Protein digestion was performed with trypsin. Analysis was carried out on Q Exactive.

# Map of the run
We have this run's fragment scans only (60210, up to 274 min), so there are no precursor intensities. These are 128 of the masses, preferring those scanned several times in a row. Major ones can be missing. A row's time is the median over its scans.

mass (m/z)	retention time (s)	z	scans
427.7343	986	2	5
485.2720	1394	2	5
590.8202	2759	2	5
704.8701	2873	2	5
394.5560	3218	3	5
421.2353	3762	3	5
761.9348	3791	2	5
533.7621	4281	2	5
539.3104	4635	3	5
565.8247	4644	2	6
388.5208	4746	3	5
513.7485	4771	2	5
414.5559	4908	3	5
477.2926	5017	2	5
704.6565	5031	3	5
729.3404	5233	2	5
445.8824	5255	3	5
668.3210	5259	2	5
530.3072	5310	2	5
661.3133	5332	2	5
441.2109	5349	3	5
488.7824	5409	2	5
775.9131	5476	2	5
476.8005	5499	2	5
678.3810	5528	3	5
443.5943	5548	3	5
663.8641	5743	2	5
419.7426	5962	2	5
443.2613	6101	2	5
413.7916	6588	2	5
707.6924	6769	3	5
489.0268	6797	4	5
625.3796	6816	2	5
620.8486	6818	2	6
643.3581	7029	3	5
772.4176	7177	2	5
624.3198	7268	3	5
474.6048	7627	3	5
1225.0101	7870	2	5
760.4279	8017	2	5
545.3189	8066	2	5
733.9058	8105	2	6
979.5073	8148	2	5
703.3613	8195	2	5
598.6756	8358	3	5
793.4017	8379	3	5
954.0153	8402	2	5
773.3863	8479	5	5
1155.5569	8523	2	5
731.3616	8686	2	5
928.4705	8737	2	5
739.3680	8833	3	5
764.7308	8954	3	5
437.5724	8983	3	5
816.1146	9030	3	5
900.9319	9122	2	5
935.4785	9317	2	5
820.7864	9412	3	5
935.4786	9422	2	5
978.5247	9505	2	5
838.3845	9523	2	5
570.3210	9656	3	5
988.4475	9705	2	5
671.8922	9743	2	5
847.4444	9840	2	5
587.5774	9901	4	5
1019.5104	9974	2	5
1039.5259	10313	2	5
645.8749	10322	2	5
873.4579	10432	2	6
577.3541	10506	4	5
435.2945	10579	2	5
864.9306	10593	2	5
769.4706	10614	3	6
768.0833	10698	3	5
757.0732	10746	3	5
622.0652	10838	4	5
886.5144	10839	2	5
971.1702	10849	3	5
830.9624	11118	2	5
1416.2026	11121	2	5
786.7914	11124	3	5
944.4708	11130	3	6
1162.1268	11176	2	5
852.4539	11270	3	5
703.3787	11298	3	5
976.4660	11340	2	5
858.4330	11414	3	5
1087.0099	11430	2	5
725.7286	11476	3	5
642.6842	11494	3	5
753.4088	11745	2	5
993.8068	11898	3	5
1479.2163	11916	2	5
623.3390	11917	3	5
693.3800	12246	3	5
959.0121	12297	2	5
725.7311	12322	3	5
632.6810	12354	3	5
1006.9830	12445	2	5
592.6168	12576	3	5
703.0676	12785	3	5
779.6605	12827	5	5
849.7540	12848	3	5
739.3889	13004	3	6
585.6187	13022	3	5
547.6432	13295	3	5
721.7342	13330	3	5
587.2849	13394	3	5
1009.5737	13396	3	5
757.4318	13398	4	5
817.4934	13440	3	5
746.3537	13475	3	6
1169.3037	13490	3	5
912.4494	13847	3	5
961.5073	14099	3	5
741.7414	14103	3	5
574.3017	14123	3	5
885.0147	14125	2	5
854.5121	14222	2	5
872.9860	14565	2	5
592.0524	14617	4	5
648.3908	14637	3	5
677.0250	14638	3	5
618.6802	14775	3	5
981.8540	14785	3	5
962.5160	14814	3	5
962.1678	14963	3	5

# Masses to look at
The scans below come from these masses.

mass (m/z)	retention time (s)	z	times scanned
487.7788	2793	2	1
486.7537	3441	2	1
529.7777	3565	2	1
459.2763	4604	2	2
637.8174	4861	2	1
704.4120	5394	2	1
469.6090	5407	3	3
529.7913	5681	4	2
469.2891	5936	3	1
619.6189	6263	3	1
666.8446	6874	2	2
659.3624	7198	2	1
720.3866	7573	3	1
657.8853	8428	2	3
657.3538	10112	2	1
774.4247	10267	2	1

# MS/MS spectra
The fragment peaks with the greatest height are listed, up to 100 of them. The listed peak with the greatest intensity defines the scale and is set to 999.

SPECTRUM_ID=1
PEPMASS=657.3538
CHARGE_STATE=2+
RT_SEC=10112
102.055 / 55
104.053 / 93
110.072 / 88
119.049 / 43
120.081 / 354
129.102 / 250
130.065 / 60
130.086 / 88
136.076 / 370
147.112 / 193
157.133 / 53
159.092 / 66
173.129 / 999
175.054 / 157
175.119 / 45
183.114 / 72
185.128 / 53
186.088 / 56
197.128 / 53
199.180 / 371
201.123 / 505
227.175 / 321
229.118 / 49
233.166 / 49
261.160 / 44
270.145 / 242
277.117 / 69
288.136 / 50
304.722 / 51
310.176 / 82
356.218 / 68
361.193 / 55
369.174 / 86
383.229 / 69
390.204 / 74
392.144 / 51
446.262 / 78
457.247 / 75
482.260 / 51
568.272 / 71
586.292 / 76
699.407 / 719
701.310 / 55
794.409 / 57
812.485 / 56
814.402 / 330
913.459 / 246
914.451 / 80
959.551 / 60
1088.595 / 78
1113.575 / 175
Interpretation: SLSLVLDEFYK [99%]
Annotated peaks: 102.055 = imm(E), 120.081 = imm(F), 129.102 = y1-H2O, 130.086 = y1-NH3, 136.076 = imm(Y), 147.112 = y1, 173.129 = a2, 183.114 = b2-H2O, 201.123 = b2, 229.118 = internal LD, 270.145 = b3-H2O, 277.117 = internal EF, 310.176 = y2, 383.229 = b4-H2O, 392.144 = internal DEF, 457.247 = y3, 568.272 = y4-H2O, 586.292 = y4, 701.310 = y5, 814.402 = y6, 913.459 = y7, 1113.575 = y9

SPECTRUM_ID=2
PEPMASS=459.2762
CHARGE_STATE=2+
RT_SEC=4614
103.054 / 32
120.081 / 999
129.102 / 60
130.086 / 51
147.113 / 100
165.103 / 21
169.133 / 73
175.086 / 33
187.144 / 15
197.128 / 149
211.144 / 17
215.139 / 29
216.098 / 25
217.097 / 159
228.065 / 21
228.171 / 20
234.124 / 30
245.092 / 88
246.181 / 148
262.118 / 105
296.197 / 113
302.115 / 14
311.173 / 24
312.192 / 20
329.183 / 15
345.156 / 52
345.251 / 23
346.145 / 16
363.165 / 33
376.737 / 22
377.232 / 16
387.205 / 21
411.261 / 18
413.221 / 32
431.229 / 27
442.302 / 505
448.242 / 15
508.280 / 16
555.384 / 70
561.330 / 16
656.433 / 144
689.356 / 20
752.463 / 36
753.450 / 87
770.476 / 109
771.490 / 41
Interpretation: FNTLPVVK [99%]
Annotated peaks: 120.081 = imm(F), 129.102 = y1-H2O, 130.086 = y1-NH3, 147.113 = y1, 169.133 = internal PV-CO, 187.144 = internal TL-CO, 197.128 = internal PV, 211.144 = internal LP, 215.139 = internal TL, 216.098 = internal NT, 228.171 = y2-H2O, 234.124 = a2, 245.092 = b2-NH3, 246.181 = y2, 262.118 = b2, 296.197 = internal PVV, 311.173 = internal NTL-H2O, 312.192 = internal TLP, 329.183 = internal NTL, 345.156 = b3-H2O, 345.251 = y3, 363.165 = b3, 376.737 = y7-H2O++, 377.232 = y7-NH3++, 411.261 = internal TLPV, 442.302 = y4, 555.384 = y5, 656.433 = y6, 752.463 = y7-H2O, 753.450 = y7-NH3, 770.476 = y7

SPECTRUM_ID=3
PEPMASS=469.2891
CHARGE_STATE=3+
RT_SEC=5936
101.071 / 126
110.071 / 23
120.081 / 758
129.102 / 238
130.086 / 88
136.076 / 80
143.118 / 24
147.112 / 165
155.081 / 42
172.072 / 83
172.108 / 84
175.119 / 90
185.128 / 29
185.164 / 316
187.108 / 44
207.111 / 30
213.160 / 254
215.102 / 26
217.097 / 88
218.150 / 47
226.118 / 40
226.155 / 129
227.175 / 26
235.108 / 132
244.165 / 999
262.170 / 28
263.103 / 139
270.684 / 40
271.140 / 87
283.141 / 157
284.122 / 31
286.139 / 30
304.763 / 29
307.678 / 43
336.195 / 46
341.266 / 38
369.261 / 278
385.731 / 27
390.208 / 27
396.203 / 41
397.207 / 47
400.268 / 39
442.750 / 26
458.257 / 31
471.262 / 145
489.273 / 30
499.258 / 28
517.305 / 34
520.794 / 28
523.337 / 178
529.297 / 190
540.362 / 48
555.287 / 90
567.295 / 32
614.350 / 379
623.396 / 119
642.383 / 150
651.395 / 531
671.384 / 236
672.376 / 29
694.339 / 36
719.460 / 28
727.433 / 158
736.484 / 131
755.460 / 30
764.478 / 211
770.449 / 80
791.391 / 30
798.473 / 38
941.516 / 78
Interpretation: RIVPGQLLAVDPK [99%]
Annotated peaks: 101.071 = imm(Q), 129.102 = y1-H2O, 130.086 = y1-NH3, 147.112 = y1, 226.155 = y2-H2O, 244.165 = y2, 262.170 = b5++, 283.141 = internal PGQ, 286.139 = internal AVD, 341.266 = a3, 369.261 = b3, 458.257 = y4, 523.337 = b5, 529.297 = y5, 623.396 = a6, 642.383 = y6, 651.395 = b6, 736.484 = a7, 755.460 = y7, 764.478 = b7

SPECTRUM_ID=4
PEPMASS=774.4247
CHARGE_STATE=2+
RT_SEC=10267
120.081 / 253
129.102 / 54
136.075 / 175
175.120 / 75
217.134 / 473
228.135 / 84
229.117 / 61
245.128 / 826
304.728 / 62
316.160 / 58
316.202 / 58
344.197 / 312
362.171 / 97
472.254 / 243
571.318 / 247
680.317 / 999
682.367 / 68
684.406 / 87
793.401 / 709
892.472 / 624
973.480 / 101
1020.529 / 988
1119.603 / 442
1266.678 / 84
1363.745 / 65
Interpretation: LAPFVQVLPFC[+57.0215]TR [99%]
Annotated peaks: 120.081 = imm(F), 175.120 = y1, 217.134 = internal PF-CO, 228.135 = internal VQ, 245.128 = internal PF, 344.197 = internal PFV, 472.254 = internal PFVQ, 680.317 = y5, 682.367 = y11++, 684.406 = internal PFVQVL, 793.401 = y6, 892.472 = y7, 1020.529 = y8, 1119.603 = y9, 1266.678 = y10, 1363.745 = y11

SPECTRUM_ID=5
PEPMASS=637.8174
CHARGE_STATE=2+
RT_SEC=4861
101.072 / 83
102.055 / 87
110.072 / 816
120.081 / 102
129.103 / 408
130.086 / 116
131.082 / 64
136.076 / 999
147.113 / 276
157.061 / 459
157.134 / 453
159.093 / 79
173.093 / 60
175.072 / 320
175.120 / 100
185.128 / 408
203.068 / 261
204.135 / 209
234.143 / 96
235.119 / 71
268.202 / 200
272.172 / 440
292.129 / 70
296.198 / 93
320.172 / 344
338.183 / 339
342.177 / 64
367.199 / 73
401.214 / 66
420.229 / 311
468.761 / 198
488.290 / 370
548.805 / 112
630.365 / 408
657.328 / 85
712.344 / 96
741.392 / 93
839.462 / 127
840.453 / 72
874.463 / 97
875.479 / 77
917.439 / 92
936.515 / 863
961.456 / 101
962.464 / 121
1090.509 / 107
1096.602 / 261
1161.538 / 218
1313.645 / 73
Interpretation: unknown

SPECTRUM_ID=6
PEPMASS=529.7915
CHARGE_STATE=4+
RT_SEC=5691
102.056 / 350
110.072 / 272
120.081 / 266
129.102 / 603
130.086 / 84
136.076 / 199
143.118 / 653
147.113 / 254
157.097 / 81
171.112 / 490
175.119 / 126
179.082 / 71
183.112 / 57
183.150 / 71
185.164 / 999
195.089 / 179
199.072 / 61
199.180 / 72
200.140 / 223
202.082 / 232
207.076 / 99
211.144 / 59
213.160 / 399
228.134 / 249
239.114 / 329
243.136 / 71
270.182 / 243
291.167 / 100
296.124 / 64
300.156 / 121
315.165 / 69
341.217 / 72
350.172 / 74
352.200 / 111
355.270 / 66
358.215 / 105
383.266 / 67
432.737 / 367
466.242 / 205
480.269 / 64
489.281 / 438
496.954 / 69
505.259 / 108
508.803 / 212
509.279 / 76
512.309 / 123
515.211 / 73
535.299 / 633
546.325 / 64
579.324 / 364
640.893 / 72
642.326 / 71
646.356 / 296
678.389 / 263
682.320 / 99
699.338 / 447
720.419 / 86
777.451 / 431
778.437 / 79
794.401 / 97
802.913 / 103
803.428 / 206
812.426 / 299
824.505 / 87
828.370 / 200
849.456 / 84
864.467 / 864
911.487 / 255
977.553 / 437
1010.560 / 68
Interpretation: VIGIEPSESNILSGGKPGPHK [99%]
Annotated peaks: 102.056 = imm(E), 110.072 = imm(H), 129.102 = y1-H2O, 130.086 = y1-NH3, 143.118 = internal IG-CO, 147.113 = y1, 171.112 = internal IG, 185.164 = a2, 200.140 = internal NI-CO, 202.082 = internal SN, 213.160 = b2, 228.134 = internal NI, 243.136 = internal IE, 270.182 = b3, 300.156 = internal GIE, 315.165 = internal SNI, 341.217 = internal NIL, 352.200 = y7-NH3++, 355.270 = a4, 383.266 = b4, 432.737 = y9++, 480.269 = y10-H2O++, 489.281 = y10++, 512.309 = b5, 515.211 = internal PSESN, 535.299 = y5, 646.356 = y13++, 678.389 = b7-H2O, 720.419 = y7, 794.401 = y16-NH3++, 864.467 = y9, 977.553 = y10

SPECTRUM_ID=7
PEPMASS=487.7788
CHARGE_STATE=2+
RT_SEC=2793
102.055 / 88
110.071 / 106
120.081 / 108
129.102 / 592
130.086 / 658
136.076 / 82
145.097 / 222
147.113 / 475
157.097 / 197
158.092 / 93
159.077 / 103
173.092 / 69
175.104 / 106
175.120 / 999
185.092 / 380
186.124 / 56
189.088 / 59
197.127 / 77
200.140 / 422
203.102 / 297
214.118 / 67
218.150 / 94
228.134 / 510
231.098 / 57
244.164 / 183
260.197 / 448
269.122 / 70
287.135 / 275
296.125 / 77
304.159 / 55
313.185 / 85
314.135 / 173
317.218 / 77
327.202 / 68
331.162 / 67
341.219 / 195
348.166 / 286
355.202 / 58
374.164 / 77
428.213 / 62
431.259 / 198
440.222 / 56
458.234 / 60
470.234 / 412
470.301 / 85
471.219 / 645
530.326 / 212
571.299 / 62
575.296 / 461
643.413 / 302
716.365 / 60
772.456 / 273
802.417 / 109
Interpretation: TTEIVNVAK [99%]
Annotated peaks: 102.055 = imm(E), 129.102 = y1-H2O, 130.086 = y1-NH3, 147.113 = y1, 185.092 = b2-H2O, 200.140 = y2-H2O, 203.102 = b2, 218.150 = y2, 313.185 = internal VNV, 314.135 = b3-H2O, 317.218 = y3, 327.202 = internal IVN, 431.259 = y4, 530.326 = y5, 643.413 = y6, 772.456 = y7

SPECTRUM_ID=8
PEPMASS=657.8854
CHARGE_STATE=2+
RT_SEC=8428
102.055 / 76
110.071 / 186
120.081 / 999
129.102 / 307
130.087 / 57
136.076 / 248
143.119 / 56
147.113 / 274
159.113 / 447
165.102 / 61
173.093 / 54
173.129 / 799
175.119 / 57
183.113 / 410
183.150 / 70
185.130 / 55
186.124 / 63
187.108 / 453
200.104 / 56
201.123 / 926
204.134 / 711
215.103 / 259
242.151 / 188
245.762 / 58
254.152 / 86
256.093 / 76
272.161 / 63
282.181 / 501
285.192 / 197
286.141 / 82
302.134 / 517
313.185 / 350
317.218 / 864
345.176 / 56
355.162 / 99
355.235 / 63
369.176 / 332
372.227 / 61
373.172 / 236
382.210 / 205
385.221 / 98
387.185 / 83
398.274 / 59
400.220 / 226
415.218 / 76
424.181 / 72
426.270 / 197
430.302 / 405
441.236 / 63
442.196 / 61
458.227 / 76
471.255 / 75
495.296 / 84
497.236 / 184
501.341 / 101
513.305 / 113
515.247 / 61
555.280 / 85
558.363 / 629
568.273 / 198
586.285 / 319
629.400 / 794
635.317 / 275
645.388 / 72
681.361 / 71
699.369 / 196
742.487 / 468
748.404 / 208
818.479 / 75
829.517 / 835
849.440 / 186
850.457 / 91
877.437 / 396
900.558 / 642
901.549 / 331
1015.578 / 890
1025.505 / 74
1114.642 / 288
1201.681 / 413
Interpretation: ISVDASLAGAIIGK [99%]
Annotated peaks: 129.102 = y1-H2O, 130.087 = y1-NH3, 147.113 = y1, 173.129 = a2, 183.113 = b2-H2O, 185.130 = internal LA, 186.124 = y2-H2O, 187.108 = y2-NH3, 200.104 = internal AGA, 201.123 = b2, 204.134 = y2, 215.103 = internal VD, 242.151 = internal LAG, 254.152 = internal ASL-H2O, 272.161 = internal ASL, 282.181 = b3-H2O, 286.141 = internal VDA, 302.134 = internal SVD, 313.185 = internal LAGA, 317.218 = y3, 355.235 = internal GAII, 373.172 = internal SVDA, 387.185 = internal DASL, 415.218 = b4, 430.302 = y4, 501.341 = y5, 555.280 = b6-H2O, 558.363 = y6, 629.400 = y7, 742.487 = y8, 829.517 = y9, 900.558 = y10, 1015.578 = y11, 1114.642 = y12, 1201.681 = y13

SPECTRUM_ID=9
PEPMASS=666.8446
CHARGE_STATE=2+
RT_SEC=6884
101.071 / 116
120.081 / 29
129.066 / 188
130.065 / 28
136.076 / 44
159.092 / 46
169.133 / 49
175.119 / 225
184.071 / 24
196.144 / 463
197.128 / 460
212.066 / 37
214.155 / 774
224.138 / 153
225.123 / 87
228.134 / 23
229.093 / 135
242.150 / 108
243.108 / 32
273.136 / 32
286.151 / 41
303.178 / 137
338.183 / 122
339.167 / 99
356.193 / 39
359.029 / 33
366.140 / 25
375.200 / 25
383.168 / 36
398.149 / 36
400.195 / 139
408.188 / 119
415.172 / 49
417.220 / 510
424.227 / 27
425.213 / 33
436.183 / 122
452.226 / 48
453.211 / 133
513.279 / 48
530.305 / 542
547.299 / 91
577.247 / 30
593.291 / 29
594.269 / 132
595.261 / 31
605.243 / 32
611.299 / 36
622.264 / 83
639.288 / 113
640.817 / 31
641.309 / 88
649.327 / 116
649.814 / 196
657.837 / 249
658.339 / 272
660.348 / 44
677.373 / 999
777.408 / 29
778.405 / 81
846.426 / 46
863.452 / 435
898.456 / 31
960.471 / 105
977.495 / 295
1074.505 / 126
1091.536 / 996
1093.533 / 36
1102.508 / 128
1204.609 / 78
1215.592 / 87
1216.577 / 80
Interpretation: QINNWFINQR [99%]
Annotated peaks: 101.071 = a1, 120.081 = imm(F), 159.092 = imm(W), 175.119 = y1, 214.155 = a2, 224.138 = b2-H2O, 225.123 = b2-NH3, 228.134 = internal IN, 229.093 = internal NN, 242.150 = b2, 243.108 = internal NQ, 286.151 = y2-NH3, 303.178 = y2, 338.183 = b3-H2O, 339.167 = b3-NH3, 356.193 = b3, 375.200 = internal FIN, 400.195 = y3-NH3, 415.172 = internal NNW, 417.220 = y3, 452.226 = b4-H2O, 453.211 = b4-NH3, 513.279 = y4-NH3, 530.305 = y4, 639.288 = b5-NH3, 657.837 = parent-H2O++, 658.339 = parent-H2O++ M+1, 660.348 = y5-NH3, 677.373 = y5, 846.426 = y6-NH3, 863.452 = y6, 898.456 = b7-H2O, 960.471 = y7-NH3, 977.495 = y7, 1074.505 = y8-NH3, 1091.536 = y8

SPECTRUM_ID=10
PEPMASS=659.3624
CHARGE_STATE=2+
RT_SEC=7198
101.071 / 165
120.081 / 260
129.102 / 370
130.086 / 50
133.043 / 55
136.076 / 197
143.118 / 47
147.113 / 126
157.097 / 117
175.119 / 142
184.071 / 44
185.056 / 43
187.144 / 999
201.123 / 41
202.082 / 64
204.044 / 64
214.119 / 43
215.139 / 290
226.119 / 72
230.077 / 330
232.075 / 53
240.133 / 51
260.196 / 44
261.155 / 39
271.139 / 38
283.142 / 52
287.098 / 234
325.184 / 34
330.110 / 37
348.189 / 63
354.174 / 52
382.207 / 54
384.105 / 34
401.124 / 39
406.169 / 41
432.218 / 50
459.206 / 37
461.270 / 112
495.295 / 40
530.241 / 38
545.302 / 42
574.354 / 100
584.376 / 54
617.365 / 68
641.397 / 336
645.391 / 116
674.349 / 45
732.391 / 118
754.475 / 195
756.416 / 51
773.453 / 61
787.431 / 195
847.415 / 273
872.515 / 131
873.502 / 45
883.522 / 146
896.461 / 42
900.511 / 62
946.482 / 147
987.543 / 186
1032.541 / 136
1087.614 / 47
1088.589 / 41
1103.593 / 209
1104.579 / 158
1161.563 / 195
Interpretation: TIAC[+57.0215]VQALLSNK [99%]
Annotated peaks: 101.071 = imm(Q), 129.102 = y1-H2O, 130.086 = y1-NH3, 133.043 = imm(C(cam)), 147.113 = y1, 187.144 = a2, 215.139 = b2, 261.155 = y2, 348.189 = y3, 461.270 = y4, 574.354 = y5, 645.391 = y6, 756.416 = y7-NH3, 773.453 = y7, 872.515 = y8, 1032.541 = y9, 1103.593 = y10

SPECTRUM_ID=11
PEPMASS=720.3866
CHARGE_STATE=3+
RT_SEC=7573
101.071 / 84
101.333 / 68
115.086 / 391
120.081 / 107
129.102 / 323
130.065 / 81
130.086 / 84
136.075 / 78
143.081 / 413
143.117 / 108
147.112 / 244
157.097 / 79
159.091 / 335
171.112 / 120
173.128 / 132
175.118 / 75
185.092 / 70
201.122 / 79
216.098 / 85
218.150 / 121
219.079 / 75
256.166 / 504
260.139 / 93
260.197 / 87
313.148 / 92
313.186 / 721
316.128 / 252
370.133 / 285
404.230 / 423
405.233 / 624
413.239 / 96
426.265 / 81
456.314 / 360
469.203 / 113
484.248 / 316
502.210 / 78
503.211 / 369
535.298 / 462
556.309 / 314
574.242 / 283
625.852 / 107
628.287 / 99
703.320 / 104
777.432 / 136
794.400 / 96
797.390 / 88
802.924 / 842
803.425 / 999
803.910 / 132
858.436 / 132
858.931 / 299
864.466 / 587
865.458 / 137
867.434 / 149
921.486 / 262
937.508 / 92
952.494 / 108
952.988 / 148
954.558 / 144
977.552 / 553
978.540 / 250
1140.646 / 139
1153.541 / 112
Relative to scan 6, this peptide measures about 43.00 Da heavier. Shared peaks include scan 6's y1, y5, y9 and y10. Shifted by that mass: that scan's b2 to 256.166, b3 to 313.186, b4 to 426.265.
Interpretation: [+43.0058]-VIGIEPSESNILSGGKPGPHK [85%] or anything else [15%]
Annotated peaks: 115.086 = a1, 129.102 = y1-H2O, 130.086 = y1-NH3, 143.081 = b1, 143.117 = internal IG-CO, 147.112 = y1, 157.097 = internal PS-CO, 171.112 = internal IG, 173.128 = internal LS-CO, 185.092 = internal PS, 201.122 = internal LS, 256.166 = b2, 313.186 = b3, 413.239 = internal IGIE, 426.265 = b4, 535.298 = y5, 628.287 = internal PSESNI, 777.432 = y8, 794.400 = y16-NH3++, 802.924 = y16++, 803.425 = y16++ M+1, 803.910 = b16-H2O++, 858.436 = y17-H2O++, 858.931 = y17-NH3++, 864.466 = y9, 867.434 = y17++, 952.494 = y19++, 952.988 = y19++ M+1, 977.552 = y10

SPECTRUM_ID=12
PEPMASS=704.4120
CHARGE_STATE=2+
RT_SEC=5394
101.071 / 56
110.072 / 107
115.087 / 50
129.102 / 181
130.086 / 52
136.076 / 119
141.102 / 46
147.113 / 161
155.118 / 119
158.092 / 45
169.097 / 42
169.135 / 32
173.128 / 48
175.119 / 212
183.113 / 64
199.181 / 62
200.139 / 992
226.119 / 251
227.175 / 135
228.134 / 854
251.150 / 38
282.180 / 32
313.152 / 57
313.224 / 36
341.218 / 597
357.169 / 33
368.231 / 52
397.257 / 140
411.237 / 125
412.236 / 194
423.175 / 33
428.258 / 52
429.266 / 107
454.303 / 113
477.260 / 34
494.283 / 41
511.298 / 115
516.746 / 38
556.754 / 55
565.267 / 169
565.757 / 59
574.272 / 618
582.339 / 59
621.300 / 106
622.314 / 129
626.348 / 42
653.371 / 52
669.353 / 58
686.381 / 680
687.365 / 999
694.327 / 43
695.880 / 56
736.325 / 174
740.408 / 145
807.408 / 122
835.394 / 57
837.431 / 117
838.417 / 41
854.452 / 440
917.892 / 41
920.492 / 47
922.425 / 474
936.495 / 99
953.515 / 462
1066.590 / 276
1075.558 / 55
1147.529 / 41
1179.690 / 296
Interpretation: NILLVNSAANHLK picked at isotope +1 [99%]
Annotated peaks: 110.072 = imm(H), 129.102 = y1-H2O, 130.086 = y1-NH3, 147.113 = y1, 199.181 = internal IL-CO, 200.139 = a2, 227.175 = internal IL, 228.134 = b2, 251.150 = internal HL, 313.224 = a3, 341.218 = b3, 397.257 = y3, 454.303 = b4, 477.260 = y9++, 511.298 = y4, 582.339 = y5, 653.371 = y6, 740.408 = y7, 837.431 = y8-NH3, 854.452 = y8, 936.495 = y9-NH3, 953.515 = y9, 1066.590 = y10, 1179.690 = y11

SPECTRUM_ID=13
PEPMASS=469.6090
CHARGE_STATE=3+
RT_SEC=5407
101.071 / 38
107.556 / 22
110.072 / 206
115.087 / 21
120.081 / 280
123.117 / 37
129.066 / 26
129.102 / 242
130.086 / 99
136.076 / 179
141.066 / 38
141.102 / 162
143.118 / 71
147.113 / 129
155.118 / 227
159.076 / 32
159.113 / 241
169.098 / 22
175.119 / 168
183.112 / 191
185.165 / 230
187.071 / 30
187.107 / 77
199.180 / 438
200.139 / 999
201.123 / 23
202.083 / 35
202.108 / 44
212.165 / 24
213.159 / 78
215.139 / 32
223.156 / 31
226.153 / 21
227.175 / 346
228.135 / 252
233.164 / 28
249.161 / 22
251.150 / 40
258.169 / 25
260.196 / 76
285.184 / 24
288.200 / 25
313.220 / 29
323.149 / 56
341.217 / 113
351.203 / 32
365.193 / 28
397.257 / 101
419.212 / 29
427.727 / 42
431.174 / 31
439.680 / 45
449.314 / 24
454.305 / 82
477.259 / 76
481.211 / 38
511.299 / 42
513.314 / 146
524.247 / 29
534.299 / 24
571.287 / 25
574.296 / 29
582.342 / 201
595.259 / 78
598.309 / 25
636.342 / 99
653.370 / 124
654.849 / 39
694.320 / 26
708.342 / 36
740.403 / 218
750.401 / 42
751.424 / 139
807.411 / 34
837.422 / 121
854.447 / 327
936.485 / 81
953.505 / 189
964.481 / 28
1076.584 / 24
Interpretation: NILLVNSAANHLK [99%]
Annotated peaks: 110.072 = imm(H), 129.102 = y1-H2O, 130.086 = y1-NH3, 141.066 = internal SA-H2O, 147.113 = y1, 159.076 = internal SA, 185.165 = internal LV-CO, 199.180 = internal IL-CO, 200.139 = a2, 202.083 = internal NS, 213.159 = internal LV, 223.156 = internal HL-CO, 227.175 = internal IL, 228.135 = b2, 251.150 = internal HL, 260.196 = y2, 313.220 = a3, 341.217 = b3, 365.193 = internal NHL, 397.257 = y3, 419.212 = y8-NH3++, 427.727 = y8++, 454.305 = b4, 477.259 = y9++, 511.299 = y4, 582.342 = y5, 636.342 = y6-NH3, 653.370 = y6, 740.403 = y7, 837.422 = y8-NH3, 854.447 = y8, 936.485 = y9-NH3, 953.505 = y9

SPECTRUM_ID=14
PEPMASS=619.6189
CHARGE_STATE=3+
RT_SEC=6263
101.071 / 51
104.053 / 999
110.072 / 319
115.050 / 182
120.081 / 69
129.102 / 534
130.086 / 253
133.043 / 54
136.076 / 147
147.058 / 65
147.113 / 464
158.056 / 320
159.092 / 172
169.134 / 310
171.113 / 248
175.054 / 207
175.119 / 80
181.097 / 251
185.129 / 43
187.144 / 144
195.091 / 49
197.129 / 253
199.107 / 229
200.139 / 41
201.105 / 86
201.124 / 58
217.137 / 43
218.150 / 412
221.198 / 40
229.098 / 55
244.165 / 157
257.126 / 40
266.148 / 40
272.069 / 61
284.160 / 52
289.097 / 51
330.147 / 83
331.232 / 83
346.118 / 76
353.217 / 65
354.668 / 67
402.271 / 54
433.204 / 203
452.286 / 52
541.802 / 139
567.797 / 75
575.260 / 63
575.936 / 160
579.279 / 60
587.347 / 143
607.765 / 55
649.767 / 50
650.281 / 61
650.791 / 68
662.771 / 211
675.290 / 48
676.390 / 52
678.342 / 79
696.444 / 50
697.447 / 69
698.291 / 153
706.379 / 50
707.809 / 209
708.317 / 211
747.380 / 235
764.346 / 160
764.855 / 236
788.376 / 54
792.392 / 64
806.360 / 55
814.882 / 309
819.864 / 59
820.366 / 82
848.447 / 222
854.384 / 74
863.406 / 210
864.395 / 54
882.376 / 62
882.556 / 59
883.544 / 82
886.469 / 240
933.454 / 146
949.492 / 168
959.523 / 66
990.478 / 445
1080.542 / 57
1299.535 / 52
Interpretation: MPTLDDGHGWC[+57.0215]GQALAK [99%]
Annotated peaks: 101.071 = imm(Q), 104.053 = imm(M), 110.072 = imm(H), 129.102 = y1-H2O, 130.086 = y1-NH3, 133.043 = imm(C(cam)), 147.113 = y1, 159.092 = imm(W), 171.113 = internal PT-CO, 181.097 = internal PT-H2O, 185.129 = internal AL, 199.107 = internal PT, 200.139 = y2-H2O, 201.105 = a2, 201.124 = y2-NH3, 218.150 = y2, 229.098 = b2, 257.126 = internal GQA, 330.147 = b3, 331.232 = y3, 346.118 = internal C[+57.0215]GQ, 402.271 = y4, 575.936 = y16+++, 587.347 = y6, 707.809 = y13++, 708.317 = y13++ M+1, 747.380 = y7, 764.346 = y14++, 764.855 = y14++ M+1, 806.360 = y15-NH3++, 814.882 = y15++, 820.366 = b15++, 854.384 = y16-H2O++, 863.406 = y16++, 933.454 = y8, 990.478 = y9

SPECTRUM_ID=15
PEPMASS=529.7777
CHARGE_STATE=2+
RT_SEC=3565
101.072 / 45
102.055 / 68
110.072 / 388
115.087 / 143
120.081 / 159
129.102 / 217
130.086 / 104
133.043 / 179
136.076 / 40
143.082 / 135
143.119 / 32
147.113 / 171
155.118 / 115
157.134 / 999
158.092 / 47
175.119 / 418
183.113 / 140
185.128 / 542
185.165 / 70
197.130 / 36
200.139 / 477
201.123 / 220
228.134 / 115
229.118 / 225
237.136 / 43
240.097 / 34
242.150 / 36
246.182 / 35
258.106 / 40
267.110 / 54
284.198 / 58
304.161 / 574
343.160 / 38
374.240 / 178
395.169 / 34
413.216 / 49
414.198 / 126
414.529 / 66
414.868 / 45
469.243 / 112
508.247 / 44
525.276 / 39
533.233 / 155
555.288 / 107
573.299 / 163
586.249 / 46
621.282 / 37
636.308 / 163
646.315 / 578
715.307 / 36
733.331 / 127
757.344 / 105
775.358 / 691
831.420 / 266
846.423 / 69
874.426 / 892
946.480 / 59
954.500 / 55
Interpretation: AIVELNDER [99%]
Annotated peaks: 102.055 = imm(E), 157.134 = a2, 158.092 = y1-NH3, 175.119 = y1, 185.128 = b2, 200.139 = internal LN-CO, 201.123 = internal VE-CO, 228.134 = internal LN, 229.118 = internal VE, 284.198 = b3, 304.161 = y2, 343.160 = internal LND, 533.233 = y4, 646.315 = y5, 757.344 = y6-H2O, 775.358 = y6, 874.426 = y7

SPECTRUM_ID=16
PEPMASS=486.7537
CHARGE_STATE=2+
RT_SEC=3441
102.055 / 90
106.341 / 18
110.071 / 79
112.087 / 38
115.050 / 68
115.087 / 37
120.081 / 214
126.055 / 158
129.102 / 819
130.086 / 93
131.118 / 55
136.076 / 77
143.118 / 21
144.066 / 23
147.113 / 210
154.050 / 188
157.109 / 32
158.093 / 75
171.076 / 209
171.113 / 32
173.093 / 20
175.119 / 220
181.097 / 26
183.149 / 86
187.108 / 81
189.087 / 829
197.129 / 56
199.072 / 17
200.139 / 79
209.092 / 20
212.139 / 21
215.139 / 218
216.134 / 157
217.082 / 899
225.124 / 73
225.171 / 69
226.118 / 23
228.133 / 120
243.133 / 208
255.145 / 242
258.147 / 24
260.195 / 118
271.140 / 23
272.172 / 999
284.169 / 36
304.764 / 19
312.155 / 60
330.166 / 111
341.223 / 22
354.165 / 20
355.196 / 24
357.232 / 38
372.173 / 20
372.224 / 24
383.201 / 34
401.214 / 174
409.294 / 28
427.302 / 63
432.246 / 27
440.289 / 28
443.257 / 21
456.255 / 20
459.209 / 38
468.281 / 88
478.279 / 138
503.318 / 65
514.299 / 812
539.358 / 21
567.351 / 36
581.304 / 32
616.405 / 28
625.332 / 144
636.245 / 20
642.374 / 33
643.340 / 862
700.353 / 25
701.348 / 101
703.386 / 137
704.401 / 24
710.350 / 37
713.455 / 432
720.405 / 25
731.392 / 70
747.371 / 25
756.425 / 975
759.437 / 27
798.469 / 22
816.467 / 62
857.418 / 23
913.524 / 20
Interpretation: SELEIEPR [99%]
Annotated peaks: 102.055 = imm(E), 112.087 = imm(R-NH3), 157.109 = y1-H2O, 158.093 = y1-NH3, 175.119 = y1, 189.087 = a2, 199.072 = b2-H2O, 215.139 = internal EL-CO, 217.082 = b2, 225.124 = internal EL-H2O, 243.133 = internal EL, 255.145 = y2-NH3, 272.172 = y2, 312.155 = b3-H2O, 330.166 = b3, 383.201 = y3-H2O, 401.214 = y3, 459.209 = b4, 514.299 = y4, 625.332 = y5-H2O, 643.340 = y5, 756.425 = y6

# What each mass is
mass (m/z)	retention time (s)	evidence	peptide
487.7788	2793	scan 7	TTEIVNVAK
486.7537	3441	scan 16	SELEIEPR
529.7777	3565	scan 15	AIVELNDER
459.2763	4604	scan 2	FNTLPVVK
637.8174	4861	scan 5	unknown
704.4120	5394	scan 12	NILLVNSAANHLK picked at isotope +1
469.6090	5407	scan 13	NILLVNSAANHLK
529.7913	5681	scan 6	VIGIEPSESNILSGGKPGPHK
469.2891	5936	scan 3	RIVPGQLLAVDPK
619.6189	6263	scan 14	MPTLDDGHGWC[+57.0215]GQALAK
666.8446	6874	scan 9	QINNWFINQR
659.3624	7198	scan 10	TIAC[+57.0215]VQALLSNK
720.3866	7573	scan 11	[+43.0058]-VIGIEPSESNILSGGKPGPHK
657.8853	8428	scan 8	ISVDASLAGAIIGK
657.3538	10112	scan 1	SLSLVLDEFYK
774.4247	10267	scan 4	LAPFVQVLPFC[+57.0215]TR